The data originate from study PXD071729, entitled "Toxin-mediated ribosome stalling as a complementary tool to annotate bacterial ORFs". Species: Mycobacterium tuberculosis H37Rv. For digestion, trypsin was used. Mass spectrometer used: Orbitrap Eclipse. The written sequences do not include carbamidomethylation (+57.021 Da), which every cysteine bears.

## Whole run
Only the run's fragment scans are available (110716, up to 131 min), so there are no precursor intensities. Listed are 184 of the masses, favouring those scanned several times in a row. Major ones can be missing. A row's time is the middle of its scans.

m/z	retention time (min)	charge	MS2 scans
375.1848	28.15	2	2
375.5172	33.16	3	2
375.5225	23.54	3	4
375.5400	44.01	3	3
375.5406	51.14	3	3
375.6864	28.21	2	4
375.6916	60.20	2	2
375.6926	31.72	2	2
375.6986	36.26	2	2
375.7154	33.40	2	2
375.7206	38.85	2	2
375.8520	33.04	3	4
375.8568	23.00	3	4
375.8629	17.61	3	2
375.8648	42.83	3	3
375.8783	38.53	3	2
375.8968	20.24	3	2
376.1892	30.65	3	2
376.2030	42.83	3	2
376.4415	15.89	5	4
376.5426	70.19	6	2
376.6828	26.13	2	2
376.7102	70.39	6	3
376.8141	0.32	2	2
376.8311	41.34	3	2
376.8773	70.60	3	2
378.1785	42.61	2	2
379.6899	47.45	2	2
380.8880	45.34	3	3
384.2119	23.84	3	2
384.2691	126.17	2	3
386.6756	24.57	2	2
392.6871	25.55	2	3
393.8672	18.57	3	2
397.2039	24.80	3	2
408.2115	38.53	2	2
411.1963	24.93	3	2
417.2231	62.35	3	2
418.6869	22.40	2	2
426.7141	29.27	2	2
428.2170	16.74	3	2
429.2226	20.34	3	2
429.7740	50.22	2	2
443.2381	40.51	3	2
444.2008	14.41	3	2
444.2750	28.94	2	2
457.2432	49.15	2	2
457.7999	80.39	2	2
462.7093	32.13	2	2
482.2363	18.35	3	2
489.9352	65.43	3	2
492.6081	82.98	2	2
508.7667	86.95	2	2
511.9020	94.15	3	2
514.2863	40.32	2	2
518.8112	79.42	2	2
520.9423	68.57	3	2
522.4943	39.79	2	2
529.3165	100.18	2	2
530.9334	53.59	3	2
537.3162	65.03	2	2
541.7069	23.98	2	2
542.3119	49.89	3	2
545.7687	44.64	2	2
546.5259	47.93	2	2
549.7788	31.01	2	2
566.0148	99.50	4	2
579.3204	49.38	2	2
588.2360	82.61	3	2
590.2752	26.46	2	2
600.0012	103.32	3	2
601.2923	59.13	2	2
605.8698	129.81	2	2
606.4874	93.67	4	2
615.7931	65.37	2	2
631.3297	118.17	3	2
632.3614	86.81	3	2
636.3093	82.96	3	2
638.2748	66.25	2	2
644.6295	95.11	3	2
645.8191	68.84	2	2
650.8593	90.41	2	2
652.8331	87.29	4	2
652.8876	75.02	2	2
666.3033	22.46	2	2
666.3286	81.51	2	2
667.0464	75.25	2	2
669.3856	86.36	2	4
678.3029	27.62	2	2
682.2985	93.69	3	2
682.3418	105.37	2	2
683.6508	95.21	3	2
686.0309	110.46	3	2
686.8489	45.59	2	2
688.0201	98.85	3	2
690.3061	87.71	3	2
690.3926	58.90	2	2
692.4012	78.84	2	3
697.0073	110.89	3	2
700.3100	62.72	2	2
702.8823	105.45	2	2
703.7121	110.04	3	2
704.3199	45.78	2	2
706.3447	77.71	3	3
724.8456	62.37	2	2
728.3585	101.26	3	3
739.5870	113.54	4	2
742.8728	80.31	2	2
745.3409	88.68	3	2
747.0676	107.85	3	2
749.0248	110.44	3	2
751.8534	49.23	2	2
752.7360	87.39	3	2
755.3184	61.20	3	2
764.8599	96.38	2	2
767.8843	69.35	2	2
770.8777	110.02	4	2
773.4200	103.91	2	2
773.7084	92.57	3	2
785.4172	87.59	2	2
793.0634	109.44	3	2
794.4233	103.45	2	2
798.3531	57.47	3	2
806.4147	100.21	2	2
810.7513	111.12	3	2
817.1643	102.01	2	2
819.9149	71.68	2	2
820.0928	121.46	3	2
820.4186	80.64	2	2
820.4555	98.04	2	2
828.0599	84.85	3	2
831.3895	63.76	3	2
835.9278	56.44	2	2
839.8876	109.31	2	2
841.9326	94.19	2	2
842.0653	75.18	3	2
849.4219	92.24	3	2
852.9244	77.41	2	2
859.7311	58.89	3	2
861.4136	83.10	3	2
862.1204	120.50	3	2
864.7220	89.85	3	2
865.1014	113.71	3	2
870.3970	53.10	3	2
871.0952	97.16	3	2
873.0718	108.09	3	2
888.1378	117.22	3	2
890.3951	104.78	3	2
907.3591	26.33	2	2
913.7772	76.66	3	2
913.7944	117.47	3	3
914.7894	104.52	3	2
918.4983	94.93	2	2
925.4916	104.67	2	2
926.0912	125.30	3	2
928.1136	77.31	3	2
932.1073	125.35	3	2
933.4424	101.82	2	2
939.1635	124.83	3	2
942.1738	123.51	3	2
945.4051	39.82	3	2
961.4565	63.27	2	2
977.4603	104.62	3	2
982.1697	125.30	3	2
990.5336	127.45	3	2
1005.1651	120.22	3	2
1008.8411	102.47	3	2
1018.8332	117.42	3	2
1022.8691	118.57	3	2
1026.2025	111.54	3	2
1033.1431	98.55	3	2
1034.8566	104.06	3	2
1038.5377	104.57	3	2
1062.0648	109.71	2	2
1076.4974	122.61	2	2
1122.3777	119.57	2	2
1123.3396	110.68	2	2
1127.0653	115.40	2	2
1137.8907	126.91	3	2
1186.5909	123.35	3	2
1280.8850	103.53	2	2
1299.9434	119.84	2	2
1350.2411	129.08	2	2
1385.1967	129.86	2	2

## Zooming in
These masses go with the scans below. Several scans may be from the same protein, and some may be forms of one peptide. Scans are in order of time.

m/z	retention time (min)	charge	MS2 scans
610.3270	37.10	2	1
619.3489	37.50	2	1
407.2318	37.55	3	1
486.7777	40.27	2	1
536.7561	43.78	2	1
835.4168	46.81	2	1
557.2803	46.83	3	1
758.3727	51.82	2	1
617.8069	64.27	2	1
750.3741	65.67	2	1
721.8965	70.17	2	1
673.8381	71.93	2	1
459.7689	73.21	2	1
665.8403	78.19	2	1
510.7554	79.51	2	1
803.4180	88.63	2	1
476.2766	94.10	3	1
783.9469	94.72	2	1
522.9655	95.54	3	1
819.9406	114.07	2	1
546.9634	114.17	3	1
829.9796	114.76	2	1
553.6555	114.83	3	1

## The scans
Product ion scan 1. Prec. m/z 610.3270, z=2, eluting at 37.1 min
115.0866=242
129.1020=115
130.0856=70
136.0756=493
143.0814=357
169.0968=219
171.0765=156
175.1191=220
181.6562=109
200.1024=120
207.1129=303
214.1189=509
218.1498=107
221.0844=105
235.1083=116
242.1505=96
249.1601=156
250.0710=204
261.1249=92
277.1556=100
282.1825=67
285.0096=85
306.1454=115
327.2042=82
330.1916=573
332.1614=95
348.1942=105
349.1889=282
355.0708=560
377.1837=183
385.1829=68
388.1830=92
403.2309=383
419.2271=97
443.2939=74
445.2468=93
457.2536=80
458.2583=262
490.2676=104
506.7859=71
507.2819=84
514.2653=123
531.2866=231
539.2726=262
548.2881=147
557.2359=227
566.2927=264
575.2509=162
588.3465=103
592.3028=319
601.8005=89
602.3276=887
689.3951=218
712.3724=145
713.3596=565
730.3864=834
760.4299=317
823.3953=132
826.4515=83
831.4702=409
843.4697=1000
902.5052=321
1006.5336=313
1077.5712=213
Explained peaks:
y8: 843.4697
y6: 602.3276
y7: 730.3864
y7-NH3: 713.3596
b3: 214.1189
imm. Y: 136.0756
y4: 403.2309
b2: 143.0814
y9: 1006.5336
internal AY-CO: 207.1129
a4: 349.1889
y11-NH3++: 566.2927
a2: 115.0866
y5: 531.2866
y10: 1077.5712
b4: 377.1837
internal YL-CO: 249.1601
y5-NH3: 514.2653
internal QA: 200.1024
internal AY: 235.1083
y1-H2O: 129.1020
internal AAY: 306.1454
y2: 218.1498
internal AYL: 348.1942
b5: 490.2676
internal YL: 277.1556
internal AAYL: 419.2271
internal LQ: 242.1505
y8-NH3: 826.4515
y1-NH3: 130.0856
internal QAQG: 385.1829
Interpretation: AAAYLQAQGQAK [99%]

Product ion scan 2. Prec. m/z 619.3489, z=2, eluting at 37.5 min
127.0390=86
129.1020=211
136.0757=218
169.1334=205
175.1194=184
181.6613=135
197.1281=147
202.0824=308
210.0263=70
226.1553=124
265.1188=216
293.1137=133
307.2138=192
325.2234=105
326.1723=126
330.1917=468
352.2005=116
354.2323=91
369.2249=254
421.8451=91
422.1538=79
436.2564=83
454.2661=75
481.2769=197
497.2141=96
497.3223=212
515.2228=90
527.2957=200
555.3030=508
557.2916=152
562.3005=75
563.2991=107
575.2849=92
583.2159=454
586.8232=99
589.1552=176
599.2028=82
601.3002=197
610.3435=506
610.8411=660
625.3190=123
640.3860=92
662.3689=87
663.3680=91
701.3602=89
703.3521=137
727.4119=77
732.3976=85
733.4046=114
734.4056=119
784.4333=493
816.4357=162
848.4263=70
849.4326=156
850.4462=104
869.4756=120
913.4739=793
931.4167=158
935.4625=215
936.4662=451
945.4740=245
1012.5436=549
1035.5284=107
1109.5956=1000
Explained peaks:
y11: 1109.5956
y9: 913.4739
precursor-NH3++: 610.8411
y10: 1012.5436
y11++: 555.3030
precursor-H2O++: 610.3435
y8: 784.4333
y3: 369.2249
internal PV-CO: 169.1334
y5: 527.2957
b3-H2O: 307.2138
y1: 175.1194
internal PV: 197.1281
internal PVE: 326.1723
b2: 226.1553
b9: 869.4756
y3-NH3: 352.2005
b3: 325.2234
b4-H2O: 436.2564
y7: 727.4119
b4: 454.2661
Interpretation: KPVEGSLGTPPR [99%]

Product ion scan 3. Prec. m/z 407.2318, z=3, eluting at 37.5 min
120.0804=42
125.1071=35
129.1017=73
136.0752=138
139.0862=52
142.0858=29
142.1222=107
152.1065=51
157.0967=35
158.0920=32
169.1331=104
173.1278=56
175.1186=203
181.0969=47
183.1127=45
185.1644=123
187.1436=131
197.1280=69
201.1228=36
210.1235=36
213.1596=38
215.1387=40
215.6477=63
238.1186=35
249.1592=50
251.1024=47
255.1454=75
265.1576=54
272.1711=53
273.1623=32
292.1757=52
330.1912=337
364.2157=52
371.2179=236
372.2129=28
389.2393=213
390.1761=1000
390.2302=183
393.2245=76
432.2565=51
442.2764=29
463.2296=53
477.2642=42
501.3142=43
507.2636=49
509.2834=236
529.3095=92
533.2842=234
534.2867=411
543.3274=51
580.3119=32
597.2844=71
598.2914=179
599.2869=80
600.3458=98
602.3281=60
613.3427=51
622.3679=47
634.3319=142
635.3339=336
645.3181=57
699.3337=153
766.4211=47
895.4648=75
Explained peaks:
y5: 509.2834
y1: 175.1186
y5++: 255.1454
y9: 895.4648
y2: 272.1711
y6: 622.3679
y8: 766.4211
y1-NH3: 158.0920
b6-H2O: 580.3119
Interpretation: KPVEGSLGT[-18.0106]PPR [35%] or something else [65%]

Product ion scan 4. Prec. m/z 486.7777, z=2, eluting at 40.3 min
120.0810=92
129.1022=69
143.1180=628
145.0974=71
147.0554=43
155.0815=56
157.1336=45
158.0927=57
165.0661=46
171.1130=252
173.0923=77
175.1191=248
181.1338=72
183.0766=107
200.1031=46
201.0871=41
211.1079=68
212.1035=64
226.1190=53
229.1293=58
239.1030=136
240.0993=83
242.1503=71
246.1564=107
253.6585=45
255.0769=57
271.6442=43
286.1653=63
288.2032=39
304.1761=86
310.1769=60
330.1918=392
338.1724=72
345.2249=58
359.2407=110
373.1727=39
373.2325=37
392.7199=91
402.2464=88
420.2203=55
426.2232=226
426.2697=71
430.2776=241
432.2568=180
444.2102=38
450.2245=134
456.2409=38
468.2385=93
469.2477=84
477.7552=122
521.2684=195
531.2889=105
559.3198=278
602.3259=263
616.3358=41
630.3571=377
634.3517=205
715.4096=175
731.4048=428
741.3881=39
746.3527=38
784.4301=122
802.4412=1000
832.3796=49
Explained peaks:
y8: 802.4412
a2: 143.1180
y7: 731.4048
y6: 630.3571
y5: 559.3198
b2: 171.1130
y1: 175.1191
y4: 430.2776
y8-H2O: 784.4301
y3: 359.2407
y2: 246.1564
internal AE-H2O: 183.0766
y8-H2O++: 392.7199
internal AT: 173.0923
internal AT-CO: 145.0974
b3: 242.1503
y2-NH3: 229.1293
y1-NH3: 158.0927
internal AT-H2O: 155.0815
internal AE: 201.0871
internal ATAE: 373.1727
Interpretation: AVATAEAIAR [99%]

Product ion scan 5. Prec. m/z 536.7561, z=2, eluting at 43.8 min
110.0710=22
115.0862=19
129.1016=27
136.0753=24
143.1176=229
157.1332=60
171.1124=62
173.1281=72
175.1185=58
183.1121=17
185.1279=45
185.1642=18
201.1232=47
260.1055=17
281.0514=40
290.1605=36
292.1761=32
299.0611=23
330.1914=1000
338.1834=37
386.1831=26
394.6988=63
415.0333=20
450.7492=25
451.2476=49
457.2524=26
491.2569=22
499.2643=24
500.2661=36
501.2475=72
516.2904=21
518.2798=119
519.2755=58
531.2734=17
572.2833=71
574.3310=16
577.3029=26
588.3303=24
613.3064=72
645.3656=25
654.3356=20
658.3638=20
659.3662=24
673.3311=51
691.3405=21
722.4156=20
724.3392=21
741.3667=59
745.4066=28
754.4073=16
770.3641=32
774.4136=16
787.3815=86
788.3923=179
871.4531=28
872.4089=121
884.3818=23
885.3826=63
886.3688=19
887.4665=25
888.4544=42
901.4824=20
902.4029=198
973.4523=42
Explained peaks:
a2: 143.1176
y7: 902.4029
y6: 787.3815
y3: 501.2475
y4: 572.2833
y7-NH3: 885.3826
b2: 171.1124
y1: 175.1185
y5: 673.3311
y2: 338.1834
imm. Y: 136.0753
y7-H2O: 884.3818
Interpretation: GIDNTAYYR [99%]
Likely also present: ALNEAQLASR, charge 2, m/z 536.79; its peaks: b2 185.1279, y5 574.3310, y6 645.3656, y7 774.4136, y8 888.4544

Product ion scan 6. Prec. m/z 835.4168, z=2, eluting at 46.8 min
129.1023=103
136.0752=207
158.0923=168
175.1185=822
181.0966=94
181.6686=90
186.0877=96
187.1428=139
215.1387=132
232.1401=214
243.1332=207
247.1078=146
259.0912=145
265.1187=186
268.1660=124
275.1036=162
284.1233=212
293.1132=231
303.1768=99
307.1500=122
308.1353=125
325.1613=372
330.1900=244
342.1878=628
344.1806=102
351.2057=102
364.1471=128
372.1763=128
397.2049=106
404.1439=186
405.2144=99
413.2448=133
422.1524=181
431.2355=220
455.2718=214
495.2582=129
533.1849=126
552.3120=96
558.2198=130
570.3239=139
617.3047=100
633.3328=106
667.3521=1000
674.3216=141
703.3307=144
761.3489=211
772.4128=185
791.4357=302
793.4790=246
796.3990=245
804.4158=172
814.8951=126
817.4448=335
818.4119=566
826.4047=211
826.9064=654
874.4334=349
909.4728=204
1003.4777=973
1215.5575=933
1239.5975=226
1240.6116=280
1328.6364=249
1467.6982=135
Explained peaks:
b6: 667.3521
y9: 1003.4777
y11: 1215.5575
y1: 175.1185
precursor-NH3++: 826.9064
b3: 342.1878
b3-NH3: 325.1613
y8: 874.4334
b12 M+1: 1240.6116
y12: 1328.6364
b7: 796.3990
b12: 1239.5975
y3: 431.2355
b4: 455.2718
precursor-H2O++: 826.4047
y7: 761.3489
internal EL: 243.1332
b8: 909.4728
a2: 158.0923
y6: 674.3216
internal EL-CO: 215.1387
y7-H2O++: 372.1763
y5: 617.3047
y2: 303.1768
b2: 186.0877
Interpretation: ANRLPDELSGGEQQR [99%]

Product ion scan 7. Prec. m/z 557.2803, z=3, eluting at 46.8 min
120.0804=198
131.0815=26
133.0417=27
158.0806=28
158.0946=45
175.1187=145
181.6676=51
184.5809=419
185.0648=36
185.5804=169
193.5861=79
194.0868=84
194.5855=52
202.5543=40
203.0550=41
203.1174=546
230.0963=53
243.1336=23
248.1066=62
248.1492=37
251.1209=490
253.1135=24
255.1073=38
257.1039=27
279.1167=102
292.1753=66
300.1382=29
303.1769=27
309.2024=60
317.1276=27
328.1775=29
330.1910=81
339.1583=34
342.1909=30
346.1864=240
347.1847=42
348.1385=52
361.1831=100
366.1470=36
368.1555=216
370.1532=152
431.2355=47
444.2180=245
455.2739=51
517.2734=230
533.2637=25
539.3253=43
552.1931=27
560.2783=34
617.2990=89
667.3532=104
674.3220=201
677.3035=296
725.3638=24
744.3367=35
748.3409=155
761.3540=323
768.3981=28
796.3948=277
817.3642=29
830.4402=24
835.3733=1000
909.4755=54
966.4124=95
The same neutral mass as scan 6, at another charge and at about the same time. The peaks in common include scan 6's b7, b8, y1, y2, y3, y5, y6 and y7.
Explained peaks:
y7: 761.3540
b7: 796.3948
y6: 674.3220
y1: 175.1187
b6: 667.3532
y5: 617.2990
b8: 909.4755
b4: 455.2739
y3: 431.2355
a2: 158.0946
y4: 560.2783
b3: 342.1909
a7: 768.3981
y2: 303.1769
Interpretation: ANRLPDELSGGEQQR [99%]
Likely also present: FMSACGVADR, charge 2, m/z 557.24; its peaks: b2 279.1167, y3 361.1831, b3 366.1470, y5 517.2734, y6 677.3035, y7 748.3409, y8 835.3733, y9 966.4124

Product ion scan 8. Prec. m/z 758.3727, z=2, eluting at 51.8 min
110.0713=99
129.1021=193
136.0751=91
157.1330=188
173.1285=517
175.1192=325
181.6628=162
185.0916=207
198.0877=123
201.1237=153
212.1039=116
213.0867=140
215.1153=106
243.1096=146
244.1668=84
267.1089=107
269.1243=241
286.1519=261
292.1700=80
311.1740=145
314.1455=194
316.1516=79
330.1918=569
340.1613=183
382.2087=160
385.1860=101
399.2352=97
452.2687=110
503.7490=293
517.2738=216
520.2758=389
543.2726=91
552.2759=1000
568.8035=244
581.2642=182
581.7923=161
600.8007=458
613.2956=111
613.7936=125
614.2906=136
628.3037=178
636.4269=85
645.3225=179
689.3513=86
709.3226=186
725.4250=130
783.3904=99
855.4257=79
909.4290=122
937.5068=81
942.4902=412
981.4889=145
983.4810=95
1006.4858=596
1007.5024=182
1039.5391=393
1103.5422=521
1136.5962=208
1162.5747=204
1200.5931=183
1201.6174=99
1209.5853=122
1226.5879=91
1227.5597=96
Explained peaks:
y10++: 552.2759
y9: 1006.4858
y10: 1103.5422
a2: 173.1285
y11++: 600.8007
y9-CH4SO: 942.4902
y10-CH4SO: 1039.5391
y10-CH4SO++: 520.2758
y9++: 503.7490
y11-CH4SO++: 568.8035
y11-CH4SO: 1136.5962
y1-H2O: 129.1021
y6: 709.3226
y11: 1200.5931
y5: 581.2642
y6-CH4SO: 645.3225
b2: 201.1237
y8: 909.4290
y10-H2O++: 543.2726
b3: 316.1516
Interpretation: SIDPPPSIQASM[+15.9949]EK [99%]
Likely also present: AGGGAALGGGGMGMPM[+15.9949]GAAHQGQGGAK, charge 3, m/z 757.35; its peaks: b4 243.1096, b5 314.1455, b6 385.1860, y6 517.2738, y11 981.4889

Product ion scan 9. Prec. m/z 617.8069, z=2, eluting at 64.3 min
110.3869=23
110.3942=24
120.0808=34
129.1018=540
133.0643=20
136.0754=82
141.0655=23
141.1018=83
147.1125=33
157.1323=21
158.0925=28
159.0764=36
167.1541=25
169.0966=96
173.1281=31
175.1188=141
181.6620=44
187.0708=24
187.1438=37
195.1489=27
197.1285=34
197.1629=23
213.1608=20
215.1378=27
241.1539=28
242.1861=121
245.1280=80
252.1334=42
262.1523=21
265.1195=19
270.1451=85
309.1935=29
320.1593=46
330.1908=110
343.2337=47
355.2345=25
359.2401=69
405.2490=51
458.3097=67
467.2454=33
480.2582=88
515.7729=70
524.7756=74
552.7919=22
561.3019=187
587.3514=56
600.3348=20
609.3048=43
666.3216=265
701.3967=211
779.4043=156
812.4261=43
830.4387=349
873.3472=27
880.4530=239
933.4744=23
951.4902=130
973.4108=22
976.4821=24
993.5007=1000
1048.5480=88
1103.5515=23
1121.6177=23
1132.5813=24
Explained peaks:
y6: 666.3216
y8: 880.4530
y7: 779.4043
y1: 175.1188
y9: 951.4902
y4: 480.2582
y10: 1048.5480
internal PAT: 270.1451
y2-NH3: 245.1280
y10++: 524.7756
y10-H2O++: 515.7729
y5: 609.3048
internal PAT-H2O: 252.1334
a2: 159.0764
imm. F: 120.0808
y9-H2O++: 467.2454
y1-NH3: 158.0925
b2: 187.0708
y9-H2O: 933.4744
y2: 262.1523
Interpretation: GEPATLGEFASR [99%]

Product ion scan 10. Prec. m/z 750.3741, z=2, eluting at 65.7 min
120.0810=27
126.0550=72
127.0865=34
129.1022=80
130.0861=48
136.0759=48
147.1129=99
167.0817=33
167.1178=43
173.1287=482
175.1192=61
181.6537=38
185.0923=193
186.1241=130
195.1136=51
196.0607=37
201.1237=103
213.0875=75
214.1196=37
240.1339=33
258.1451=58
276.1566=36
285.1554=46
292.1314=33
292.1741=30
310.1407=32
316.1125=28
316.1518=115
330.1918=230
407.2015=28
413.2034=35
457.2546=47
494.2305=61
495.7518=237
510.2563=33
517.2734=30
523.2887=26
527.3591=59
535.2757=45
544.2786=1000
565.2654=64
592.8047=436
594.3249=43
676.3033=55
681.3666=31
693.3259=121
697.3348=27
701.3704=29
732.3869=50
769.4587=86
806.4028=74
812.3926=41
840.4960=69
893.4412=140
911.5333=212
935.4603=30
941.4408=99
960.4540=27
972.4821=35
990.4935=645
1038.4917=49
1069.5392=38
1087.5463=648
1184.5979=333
Compared with scan 8, the neutral mass is about 16.00 Da lighter. Shared peaks include scan 8's b2 and b3. Shifted by that mass, divided by the ion's charge: scan 8's y5 to 565.2654, y6 to 693.3259, y8 to 893.4412, y9 to 990.4935, y9++ to 495.7518.
Explained peaks:
y10++: 544.2786
y10: 1087.5463
y9: 990.4935
a2: 173.1287
y11++: 592.8047
y11: 1184.5979
y9++: 495.7518
internal PS: 185.0923
y8: 893.4412
y6: 693.3259
b3: 316.1518
b2: 201.1237
y1: 147.1129
y1-H2O: 129.1022
internal DP: 213.0875
y7: 806.4028
y5: 565.2654
y4: 494.2305
y2-H2O: 258.1451
y6-NH3: 676.3033
internal PP: 195.1136
y1-NH3: 130.0861
y10-H2O++: 535.2757
internal PPSIQA: 594.3249
internal PP-CO: 167.1178
y10-H2O: 1069.5392
y2: 276.1566
y9-H2O: 972.4821
b4: 413.2034
internal PS-H2O: 167.0817
b5: 510.2563
internal DPP: 310.1407
y3: 407.2015
internal PPSIQ: 523.2887
Interpretation: SIDPPPSIQASMEK [99%]

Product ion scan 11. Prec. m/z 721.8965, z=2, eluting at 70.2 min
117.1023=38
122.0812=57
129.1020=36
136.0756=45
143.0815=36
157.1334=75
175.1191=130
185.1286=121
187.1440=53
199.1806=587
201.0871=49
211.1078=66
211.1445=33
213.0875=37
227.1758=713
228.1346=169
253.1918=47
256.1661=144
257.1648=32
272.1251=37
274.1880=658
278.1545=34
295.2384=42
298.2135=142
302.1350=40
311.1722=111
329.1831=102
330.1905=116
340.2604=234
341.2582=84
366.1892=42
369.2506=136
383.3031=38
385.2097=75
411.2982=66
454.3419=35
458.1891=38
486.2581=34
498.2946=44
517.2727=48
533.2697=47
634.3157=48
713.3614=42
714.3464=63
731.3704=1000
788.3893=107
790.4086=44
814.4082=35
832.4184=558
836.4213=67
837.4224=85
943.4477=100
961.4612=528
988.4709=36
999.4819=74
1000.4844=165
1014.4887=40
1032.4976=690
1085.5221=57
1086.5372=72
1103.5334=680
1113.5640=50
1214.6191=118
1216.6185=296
Explained peaks:
y7: 731.3704
b2: 227.1758
y10: 1032.4976
y11: 1103.5334
y2: 274.1880
a2: 199.1806
y8: 832.4184
y9: 961.4612
y12: 1216.6185
b3: 340.2604
internal LAA: 256.1661
internal LLA: 298.2135
internal LLAA: 369.2506
y1: 175.1191
internal LA: 185.1286
y9-H2O: 943.4477
internal LAAE: 385.2097
internal LA-CO: 157.1334
b4: 411.2982
y7-NH3: 714.3464
y11-H2O: 1085.5221
internal AE: 201.0871
y6: 634.3157
y5: 533.2697
y7++: 366.1892
y7-H2O: 713.3614
y10-H2O: 1014.4887
internal AET: 302.1350
a4: 383.3031
internal PTSGD: 458.1891
internal AAE: 272.1251
internal AA: 143.0815
y8-H2O: 814.4082
y2-NH3: 257.1648
Interpretation: LLLAAETPTSGDVR [99%]

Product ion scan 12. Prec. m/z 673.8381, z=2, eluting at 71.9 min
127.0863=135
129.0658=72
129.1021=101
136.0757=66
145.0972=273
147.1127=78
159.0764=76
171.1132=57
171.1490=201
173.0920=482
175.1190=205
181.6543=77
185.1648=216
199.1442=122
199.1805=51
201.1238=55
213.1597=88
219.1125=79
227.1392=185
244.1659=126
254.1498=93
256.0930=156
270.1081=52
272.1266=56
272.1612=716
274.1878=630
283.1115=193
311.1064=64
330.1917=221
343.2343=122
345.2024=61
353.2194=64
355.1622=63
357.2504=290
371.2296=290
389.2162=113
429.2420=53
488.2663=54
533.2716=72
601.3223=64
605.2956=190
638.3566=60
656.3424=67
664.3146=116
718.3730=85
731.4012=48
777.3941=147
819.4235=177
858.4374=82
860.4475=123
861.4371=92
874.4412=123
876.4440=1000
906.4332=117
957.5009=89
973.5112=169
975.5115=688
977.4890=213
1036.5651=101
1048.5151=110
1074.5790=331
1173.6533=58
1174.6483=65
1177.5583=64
Explained peaks:
y2-NH3: 227.1392
y8: 973.5112
b3-H2O: 256.0930
y2: 244.1659
y7: 874.4412
y1-H2O: 129.1021
y1: 147.1127
a2: 159.0764
y5: 601.3223
b4-H2O: 355.1622
Interpretation: DASVVCIVEEPK picked at isotope +1 [75%] or something else [25%]
Likely also present: VAEAAELMSEAAR, charge 2, m/z 674.33; its peaks: b2 171.1132, y1 175.1190, y5 533.2716, y6 664.3146, y7 777.3941, y10 1048.5151, y11 1177.5583

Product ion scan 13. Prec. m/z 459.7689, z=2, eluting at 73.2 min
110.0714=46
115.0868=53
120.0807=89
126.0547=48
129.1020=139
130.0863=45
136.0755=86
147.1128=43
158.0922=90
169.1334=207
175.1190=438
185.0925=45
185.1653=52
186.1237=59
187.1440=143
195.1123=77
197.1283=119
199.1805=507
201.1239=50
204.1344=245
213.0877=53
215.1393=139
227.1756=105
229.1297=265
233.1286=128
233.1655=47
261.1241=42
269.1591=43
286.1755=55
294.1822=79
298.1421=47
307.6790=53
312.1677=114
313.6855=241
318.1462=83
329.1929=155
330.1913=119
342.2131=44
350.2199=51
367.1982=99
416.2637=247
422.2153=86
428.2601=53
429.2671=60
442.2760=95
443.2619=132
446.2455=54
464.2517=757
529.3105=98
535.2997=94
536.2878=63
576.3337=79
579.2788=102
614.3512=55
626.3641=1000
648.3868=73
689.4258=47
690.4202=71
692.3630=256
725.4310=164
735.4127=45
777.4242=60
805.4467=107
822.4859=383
Explained peaks:
y4: 464.2517
a2: 199.1805
y6: 692.3630
y2: 204.1344
y1-H2O: 129.1020
y7: 805.4467
b2: 227.1756
y5: 579.2788
y3: 367.1982
imm. Y: 136.0755
internal PYG: 318.1462
y2-H2O: 186.1237
y1-NH3: 130.0863
y1: 147.1128
Interpretation: LLLDPYGK [99%]

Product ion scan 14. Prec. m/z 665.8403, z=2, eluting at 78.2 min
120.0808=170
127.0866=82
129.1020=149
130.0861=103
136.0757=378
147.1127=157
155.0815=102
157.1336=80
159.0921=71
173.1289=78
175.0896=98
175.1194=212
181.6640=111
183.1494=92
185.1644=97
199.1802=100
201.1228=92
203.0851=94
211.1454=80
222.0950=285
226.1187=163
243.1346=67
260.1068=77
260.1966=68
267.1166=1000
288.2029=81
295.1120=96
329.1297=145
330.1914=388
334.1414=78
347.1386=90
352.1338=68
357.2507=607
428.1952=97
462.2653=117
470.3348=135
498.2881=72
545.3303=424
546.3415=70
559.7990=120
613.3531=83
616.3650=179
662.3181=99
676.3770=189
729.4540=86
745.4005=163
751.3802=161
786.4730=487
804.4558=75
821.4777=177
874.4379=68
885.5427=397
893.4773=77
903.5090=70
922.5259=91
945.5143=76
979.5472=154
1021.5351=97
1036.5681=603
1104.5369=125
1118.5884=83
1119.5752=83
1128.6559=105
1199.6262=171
Explained peaks:
a2: 267.1166
y3: 357.2507
y10: 1036.5681
imm. Y: 136.0757
y5-NH3: 616.3650
y7: 821.4777
y11: 1199.6262
y1: 147.1127
y9: 979.5472
y1-H2O: 129.1020
y4: 470.3348
y1-NH3: 130.0861
b2: 295.1120
y8: 922.5259
y7-NH3: 804.4558
b3: 352.1338
y2: 260.1966
Interpretation: MYGGTSTYLPLK [99%]
Likely also present: MAGSVVGLAPSTLK, charge 2, m/z 665.87; its peaks: b2 203.0851, b3 260.1068, b4 347.1386, y5 545.3303, y7 729.4540, y8 786.4730, y9 885.5427

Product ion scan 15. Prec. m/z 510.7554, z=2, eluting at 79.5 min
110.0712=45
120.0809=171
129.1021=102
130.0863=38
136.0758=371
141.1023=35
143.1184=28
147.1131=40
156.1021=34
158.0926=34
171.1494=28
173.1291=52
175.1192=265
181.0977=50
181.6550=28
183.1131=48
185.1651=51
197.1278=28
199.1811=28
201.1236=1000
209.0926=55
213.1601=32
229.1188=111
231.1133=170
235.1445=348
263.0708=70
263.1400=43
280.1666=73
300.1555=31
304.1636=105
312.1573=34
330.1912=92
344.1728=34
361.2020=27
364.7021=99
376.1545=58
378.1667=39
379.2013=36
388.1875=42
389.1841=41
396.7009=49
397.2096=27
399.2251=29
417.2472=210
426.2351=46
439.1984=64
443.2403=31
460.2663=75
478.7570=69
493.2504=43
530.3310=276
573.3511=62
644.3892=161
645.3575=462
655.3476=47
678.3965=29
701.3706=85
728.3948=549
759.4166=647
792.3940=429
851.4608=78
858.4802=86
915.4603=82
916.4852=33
Explained peaks:
a2: 201.1236
y6-CH4SO: 728.3948
y5: 645.3575
y6: 792.3940
y4: 530.3310
y1: 175.1192
y3: 417.2472
b2: 229.1188
y2: 304.1636
y6-CH4SO++: 364.7021
precursor-CH4SO++: 478.7570
b3: 376.1545
y6++: 396.7009
y6-NH3++: 388.1875
y1-NH3: 158.0926
b3-CH4SO: 312.1573
Interpretation: DIM[+15.9949]DLLER [99%]

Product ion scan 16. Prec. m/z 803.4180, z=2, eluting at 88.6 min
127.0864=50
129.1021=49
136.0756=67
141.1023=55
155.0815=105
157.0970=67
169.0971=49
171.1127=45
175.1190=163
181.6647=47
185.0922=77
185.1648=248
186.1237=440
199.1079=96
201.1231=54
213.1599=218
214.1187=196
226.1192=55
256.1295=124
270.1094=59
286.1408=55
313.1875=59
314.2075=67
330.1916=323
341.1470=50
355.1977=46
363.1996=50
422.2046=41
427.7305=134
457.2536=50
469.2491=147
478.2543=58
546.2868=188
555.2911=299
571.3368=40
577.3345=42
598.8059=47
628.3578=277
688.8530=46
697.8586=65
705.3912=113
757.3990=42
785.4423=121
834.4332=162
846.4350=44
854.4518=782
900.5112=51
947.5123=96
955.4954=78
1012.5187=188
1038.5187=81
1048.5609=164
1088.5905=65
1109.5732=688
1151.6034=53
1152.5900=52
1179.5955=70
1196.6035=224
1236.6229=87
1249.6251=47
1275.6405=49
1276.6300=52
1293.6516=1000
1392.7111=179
Explained peaks:
y12: 1293.6516
a2: 186.1237
b2: 214.1187
y13: 1392.7111
y9: 1048.5609
y1: 175.1190
y7: 834.4332
y6: 705.3912
y8: 947.5123
y11: 1236.6229
y10: 1179.5955
b3: 313.1875
y12-NH3: 1276.6300
y3: 363.1996
y12-H2O: 1275.6405
y5: 577.3345
Interpretation: NVVGGMTLEQTLTSR [99%]
Likely also present: IVTPSPGTPEGPWLR, charge 2, m/z 803.93; its peaks: b2 213.1599, b3 314.2075, y4 571.3368, y5 628.3578, y6 757.3990, y7 854.4518, y8 955.4954, y9 1012.5187, y10 1109.5732, y11 1196.6035

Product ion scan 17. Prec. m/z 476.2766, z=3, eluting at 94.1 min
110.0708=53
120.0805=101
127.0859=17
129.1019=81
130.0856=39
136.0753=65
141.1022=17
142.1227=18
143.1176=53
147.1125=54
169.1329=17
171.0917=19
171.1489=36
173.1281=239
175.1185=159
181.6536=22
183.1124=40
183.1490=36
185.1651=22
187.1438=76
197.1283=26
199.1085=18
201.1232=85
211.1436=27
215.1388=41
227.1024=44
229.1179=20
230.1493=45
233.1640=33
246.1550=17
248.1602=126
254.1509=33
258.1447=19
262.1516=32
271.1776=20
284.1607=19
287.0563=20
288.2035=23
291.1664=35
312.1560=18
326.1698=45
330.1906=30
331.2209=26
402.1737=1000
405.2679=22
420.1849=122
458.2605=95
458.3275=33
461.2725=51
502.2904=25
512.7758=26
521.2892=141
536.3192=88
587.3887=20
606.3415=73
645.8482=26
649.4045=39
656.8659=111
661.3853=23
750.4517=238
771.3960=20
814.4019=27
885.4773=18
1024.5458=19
Explained peaks:
y1-H2O: 129.1019
y12-NH3++: 606.3415
y1: 147.1125
y5: 461.2725
y1-NH3: 130.0856
a2: 171.1489
y3: 291.1664
y7: 661.3853
Interpretation: VVPEVLETVGLSGK [80%] or ITGLPLEEIERR picked at isotope +1 [10%]
The evidence is split between these peptides.

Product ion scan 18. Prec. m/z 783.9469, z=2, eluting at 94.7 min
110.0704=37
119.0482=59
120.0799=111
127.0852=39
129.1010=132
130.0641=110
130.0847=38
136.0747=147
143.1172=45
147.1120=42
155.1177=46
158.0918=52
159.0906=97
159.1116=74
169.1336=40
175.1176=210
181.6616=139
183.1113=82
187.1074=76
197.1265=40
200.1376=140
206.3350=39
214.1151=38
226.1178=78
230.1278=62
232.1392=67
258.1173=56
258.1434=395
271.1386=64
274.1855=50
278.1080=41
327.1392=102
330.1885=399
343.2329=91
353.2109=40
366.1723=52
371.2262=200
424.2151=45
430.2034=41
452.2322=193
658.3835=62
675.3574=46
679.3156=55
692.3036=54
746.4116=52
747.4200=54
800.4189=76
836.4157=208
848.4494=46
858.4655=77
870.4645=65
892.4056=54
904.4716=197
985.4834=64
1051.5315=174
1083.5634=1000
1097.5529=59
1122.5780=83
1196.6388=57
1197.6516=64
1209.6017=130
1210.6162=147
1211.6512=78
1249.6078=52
Explained peaks:
y10: 1083.5634
b3: 258.1434
y1: 175.1176
b4: 371.2262
a4: 343.2329
y8: 858.4655
b2: 187.1074
a2: 159.1116
y6: 658.3835
y1-NH3: 158.0918
b4-H2O: 353.2109
Interpretation: SVALIPQAEAAVIER [99%]

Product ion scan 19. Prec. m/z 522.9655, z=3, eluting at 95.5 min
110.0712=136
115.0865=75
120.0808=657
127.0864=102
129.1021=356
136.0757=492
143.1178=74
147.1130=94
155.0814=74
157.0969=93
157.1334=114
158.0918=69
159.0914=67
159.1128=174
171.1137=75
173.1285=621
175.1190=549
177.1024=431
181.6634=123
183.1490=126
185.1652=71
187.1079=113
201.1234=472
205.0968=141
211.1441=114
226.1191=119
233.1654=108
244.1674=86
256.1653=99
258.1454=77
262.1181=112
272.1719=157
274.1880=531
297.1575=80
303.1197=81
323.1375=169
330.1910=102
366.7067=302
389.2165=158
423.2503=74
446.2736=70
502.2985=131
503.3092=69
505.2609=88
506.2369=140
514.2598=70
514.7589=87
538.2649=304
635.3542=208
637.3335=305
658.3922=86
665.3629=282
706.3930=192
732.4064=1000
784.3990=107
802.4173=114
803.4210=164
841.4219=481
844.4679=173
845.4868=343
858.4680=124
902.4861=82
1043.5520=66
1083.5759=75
The same neutral mass as scan 18, in a different charge state. Recurring here: that scan's b2, b3, y1, y6, y8 and y10.
Explained peaks:
y1: 175.1190
a2: 159.1128
y8: 858.4680
b2: 187.1079
y6: 658.3922
b3: 258.1454
y10: 1083.5759
y1-NH3: 158.0918
Interpretation: SVALIPQAEAAVIER [90%]

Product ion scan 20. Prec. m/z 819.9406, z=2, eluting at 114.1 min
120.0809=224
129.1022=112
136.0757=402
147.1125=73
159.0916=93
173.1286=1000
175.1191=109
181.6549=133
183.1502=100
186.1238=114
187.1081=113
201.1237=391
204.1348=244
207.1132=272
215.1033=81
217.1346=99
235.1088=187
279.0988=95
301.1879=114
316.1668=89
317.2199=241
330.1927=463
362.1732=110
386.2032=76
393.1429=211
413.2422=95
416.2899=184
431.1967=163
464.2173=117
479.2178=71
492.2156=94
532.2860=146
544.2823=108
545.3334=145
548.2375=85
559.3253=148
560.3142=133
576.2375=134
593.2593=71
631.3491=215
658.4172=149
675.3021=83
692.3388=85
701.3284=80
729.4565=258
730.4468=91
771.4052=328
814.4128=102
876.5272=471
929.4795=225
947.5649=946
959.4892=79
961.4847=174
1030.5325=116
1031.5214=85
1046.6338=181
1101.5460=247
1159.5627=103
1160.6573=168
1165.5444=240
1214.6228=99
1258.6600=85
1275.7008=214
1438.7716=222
Explained peaks:
a2: 173.1286
y9: 947.5649
y8: 876.5272
imm. Y: 136.0757
b2: 201.1237
y7: 729.4565
y2: 204.1348
y3: 317.2199
imm. F: 120.0809
y13: 1438.7716
y12: 1275.7008
internal YDN: 393.1429
y4: 416.2899
y10: 1046.6338
y6: 658.4172
y5: 545.3334
b5-NH3: 576.2375
y2-H2O: 186.1238
y2-NH3: 187.1081
y1-H2O: 129.1022
internal ALEV: 413.2422
internal YD: 279.0988
internal VYDN: 492.2156
b6: 692.3388
y12-NH3: 1258.6600
b6-NH3: 675.3021
y1: 147.1125
b4: 479.2178
b5: 593.2593
Interpretation: TVYDNVAFALEVIGK [99%]
Likely also present: AYAPFADLIWM[+15.9949]ETGTPDLEAAR, charge 3, m/z 818.73; its peaks: y1 175.1191, b2 235.1088, y5 559.3253, y7 771.4052, y9 929.4795, y11 1159.5627

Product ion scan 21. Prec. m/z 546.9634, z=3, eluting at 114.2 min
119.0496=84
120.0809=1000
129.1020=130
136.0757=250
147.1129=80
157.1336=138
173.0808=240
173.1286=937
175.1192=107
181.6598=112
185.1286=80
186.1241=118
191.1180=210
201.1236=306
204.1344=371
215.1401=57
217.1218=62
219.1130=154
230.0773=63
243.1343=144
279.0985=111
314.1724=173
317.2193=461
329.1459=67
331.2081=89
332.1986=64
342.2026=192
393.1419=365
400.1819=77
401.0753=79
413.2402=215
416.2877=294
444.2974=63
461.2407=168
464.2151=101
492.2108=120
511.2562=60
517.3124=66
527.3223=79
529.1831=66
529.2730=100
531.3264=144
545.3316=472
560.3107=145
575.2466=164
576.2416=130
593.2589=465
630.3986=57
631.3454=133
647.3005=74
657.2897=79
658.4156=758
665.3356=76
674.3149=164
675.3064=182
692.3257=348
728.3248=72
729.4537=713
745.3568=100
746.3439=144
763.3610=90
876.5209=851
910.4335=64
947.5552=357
Same neutral mass as scan 20, in a different charge state and at about the same time. Recurring here: scan 20's y2, y3, y4, y5, y6, y7, y8 and y9.
Explained peaks:
imm. F: 120.0809
a2: 173.1286
y8: 876.5209
y6: 658.4156
y7: 729.4537
y5: 545.3316
b5: 593.2589
y3: 317.2193
y2: 204.1344
internal YDN: 393.1419
y9: 947.5552
b6: 692.3257
b2: 201.1236
y4: 416.2877
imm. Y: 136.0757
internal ALEV: 413.2402
internal AF-CO: 191.1180
internal LEV: 342.2026
b6-NH3: 675.3064
internal ALE: 314.1724
internal FALE: 461.2407
b5-H2O: 575.2466
b6-H2O: 674.3149
internal AF: 219.1130
internal LE: 243.1343
b7-NH3: 746.3439
internal AL-CO: 157.1336
y1-H2O: 129.1020
internal VYDN: 492.2108
y2-H2O: 186.1241
internal YD: 279.0985
b7-H2O: 745.3568
b7: 763.3610
internal AL: 185.1286
y1: 147.1129
y5-H2O: 527.3223
internal DNVA: 400.1819
internal DNV: 329.1459
internal FAL: 332.1986
b8: 910.4335
internal DN: 230.0773
internal LE-CO: 215.1401
Interpretation: TVYDNVAFALEVIGK [99%]

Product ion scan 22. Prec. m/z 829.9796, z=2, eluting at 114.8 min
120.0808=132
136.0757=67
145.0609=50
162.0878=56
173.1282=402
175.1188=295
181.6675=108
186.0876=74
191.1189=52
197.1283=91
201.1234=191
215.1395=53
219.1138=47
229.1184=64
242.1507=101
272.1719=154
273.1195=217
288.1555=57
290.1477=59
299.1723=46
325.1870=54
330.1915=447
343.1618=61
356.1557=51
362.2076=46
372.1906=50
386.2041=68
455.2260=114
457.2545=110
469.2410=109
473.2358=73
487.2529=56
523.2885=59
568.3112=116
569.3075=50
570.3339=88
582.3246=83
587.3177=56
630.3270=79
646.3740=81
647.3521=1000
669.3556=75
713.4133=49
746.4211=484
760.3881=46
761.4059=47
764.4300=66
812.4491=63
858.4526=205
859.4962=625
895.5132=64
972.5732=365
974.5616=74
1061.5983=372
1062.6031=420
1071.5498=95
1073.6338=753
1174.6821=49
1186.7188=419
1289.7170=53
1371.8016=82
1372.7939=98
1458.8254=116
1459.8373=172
Explained peaks:
y5: 647.3521
y9: 1073.6338
y7: 859.4962
y6: 746.4211
y10: 1186.7188
a2: 173.1282
y1: 175.1188
y2-NH3: 273.1195
b2: 201.1234
y13 M+1: 1459.8373
imm. F: 120.0808
b6-H2O: 568.3112
y13: 1458.8254
b5-H2O: 455.2260
internal QL: 242.1507
y12 M+1: 1372.7939
internal VP: 197.1283
y12: 1371.8016
y5-NH3: 630.3270
b7-H2O: 669.3556
internal GQ: 186.0876
b5: 473.2358
y3-NH3: 386.2041
internal ID: 229.1184
y2: 290.1477
b3: 288.1555
internal LT: 215.1395
internal VSGQ: 372.1906
internal SG: 145.0609
internal GQL: 299.1723
Interpretation: TVSGQLTLLVPFIDR [99%]

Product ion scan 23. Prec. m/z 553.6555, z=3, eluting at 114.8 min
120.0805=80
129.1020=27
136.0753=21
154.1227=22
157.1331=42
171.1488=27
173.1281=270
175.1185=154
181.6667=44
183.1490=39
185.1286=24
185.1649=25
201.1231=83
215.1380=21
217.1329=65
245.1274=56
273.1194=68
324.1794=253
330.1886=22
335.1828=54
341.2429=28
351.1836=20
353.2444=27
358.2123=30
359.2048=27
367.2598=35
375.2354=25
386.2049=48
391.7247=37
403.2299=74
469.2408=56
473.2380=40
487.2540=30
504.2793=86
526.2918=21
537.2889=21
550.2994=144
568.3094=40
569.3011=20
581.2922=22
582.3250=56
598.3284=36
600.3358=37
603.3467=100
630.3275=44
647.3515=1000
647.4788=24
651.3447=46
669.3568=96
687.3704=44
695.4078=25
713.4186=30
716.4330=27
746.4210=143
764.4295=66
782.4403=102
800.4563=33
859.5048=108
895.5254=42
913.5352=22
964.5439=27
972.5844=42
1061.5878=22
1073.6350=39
Same neutral mass as scan 22, in a different charge state and at about the same time. Recurring here: that scan's b2, b5, y1, y5, y6, y7 and y9.
Explained peaks:
y5: 647.3515
a2: 173.1281
y5++: 324.1794
y1: 175.1185
y4: 550.2994
y6: 746.4210
y7: 859.5048
b8-H2O: 782.4403
b7-H2O: 669.3568
b2: 201.1231
imm. F: 120.0805
y3: 403.2299
y2-NH3: 273.1194
internal PF-CO: 217.1329
internal PF: 245.1274
y3-NH3: 386.2049
b7: 687.3704
y5-NH3: 630.3275
y8: 972.5844
b9-H2O: 895.5254
b6-H2O: 568.3094
b5: 473.2380
y9: 1073.6350
b8: 800.4563
internal PFI: 358.2123
b9: 913.5352
internal LT: 215.1380
Interpretation: TVSGQLTLLVPFIDR [99%]

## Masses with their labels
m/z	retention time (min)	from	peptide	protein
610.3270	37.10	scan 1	AAAYLQAQGQAK	Rv1488
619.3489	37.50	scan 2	KPVEGSLGTPPR	Rv1488
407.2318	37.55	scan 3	KPVEGSLGT[-18.0106]PPR (only a guess)	Rv1488, if the peptide is right
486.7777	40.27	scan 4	AVATAEAIAR	Rv1488
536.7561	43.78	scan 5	GIDNTAYYR	glgX
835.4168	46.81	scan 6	ANRLPDELSGGEQQR	ftsE
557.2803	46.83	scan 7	ANRLPDELSGGEQQR	ftsE
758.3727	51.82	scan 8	SIDPPPSIQASM[+15.9949]EK	Rv1488
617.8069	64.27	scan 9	GEPATLGEFASR	glgX
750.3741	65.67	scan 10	SIDPPPSIQASMEK	Rv1488
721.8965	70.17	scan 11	LLLAAETPTSGDVR	ftsE
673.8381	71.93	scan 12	DASVVCIVEEPK picked at isotope +1 (uncertain)	recR, if the peptide is right
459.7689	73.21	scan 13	LLLDPYGK	glgX
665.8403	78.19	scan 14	MYGGTSTYLPLK	secY
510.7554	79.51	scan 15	DIM[+15.9949]DLLER	ftsE
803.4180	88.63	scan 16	NVVGGMTLEQTLTSR	Rv1488
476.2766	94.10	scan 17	VVPEVLETVGLSGK (uncertain)	ftsE, if the peptide is right
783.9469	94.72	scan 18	SVALIPQAEAAVIER	Rv1488
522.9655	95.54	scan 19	SVALIPQAEAAVIER	Rv1488
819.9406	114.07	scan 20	TVYDNVAFALEVIGK	ftsE
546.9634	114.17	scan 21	TVYDNVAFALEVIGK	ftsE
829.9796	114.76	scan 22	TVSGQLTLLVPFIDR	Rv1488
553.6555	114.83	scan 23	TVSGQLTLLVPFIDR	Rv1488

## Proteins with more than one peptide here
- Scans 1, 2, 4, 8, 10, 16, 18, 19, 22 and 23: 7 peptides of Uncharacterized protein Rv1488 (Rv1488, P9WPR9). These scans cover residues 25-39, 46-60, 124-138, 167-180, 244-255 and 357-378 of its 381 residues. Scan 3 may belong here too.
- Scans 5, 9 and 13: 3 peptides of Glycogen operon protein GlgX homolog (glgX, P9WQ25). These scans cover residues 106-113, 305-313 and 433-444 of its 721 residues.
- Scans 6, 7, 11, 15, 20 and 21: 4 peptides of Cell division ATP-binding protein FtsE (ftsE, O05779). These scans cover residues 49-62, 97-111, 133-147 and 177-184 of its 230 residues. Scan 17 may belong here too.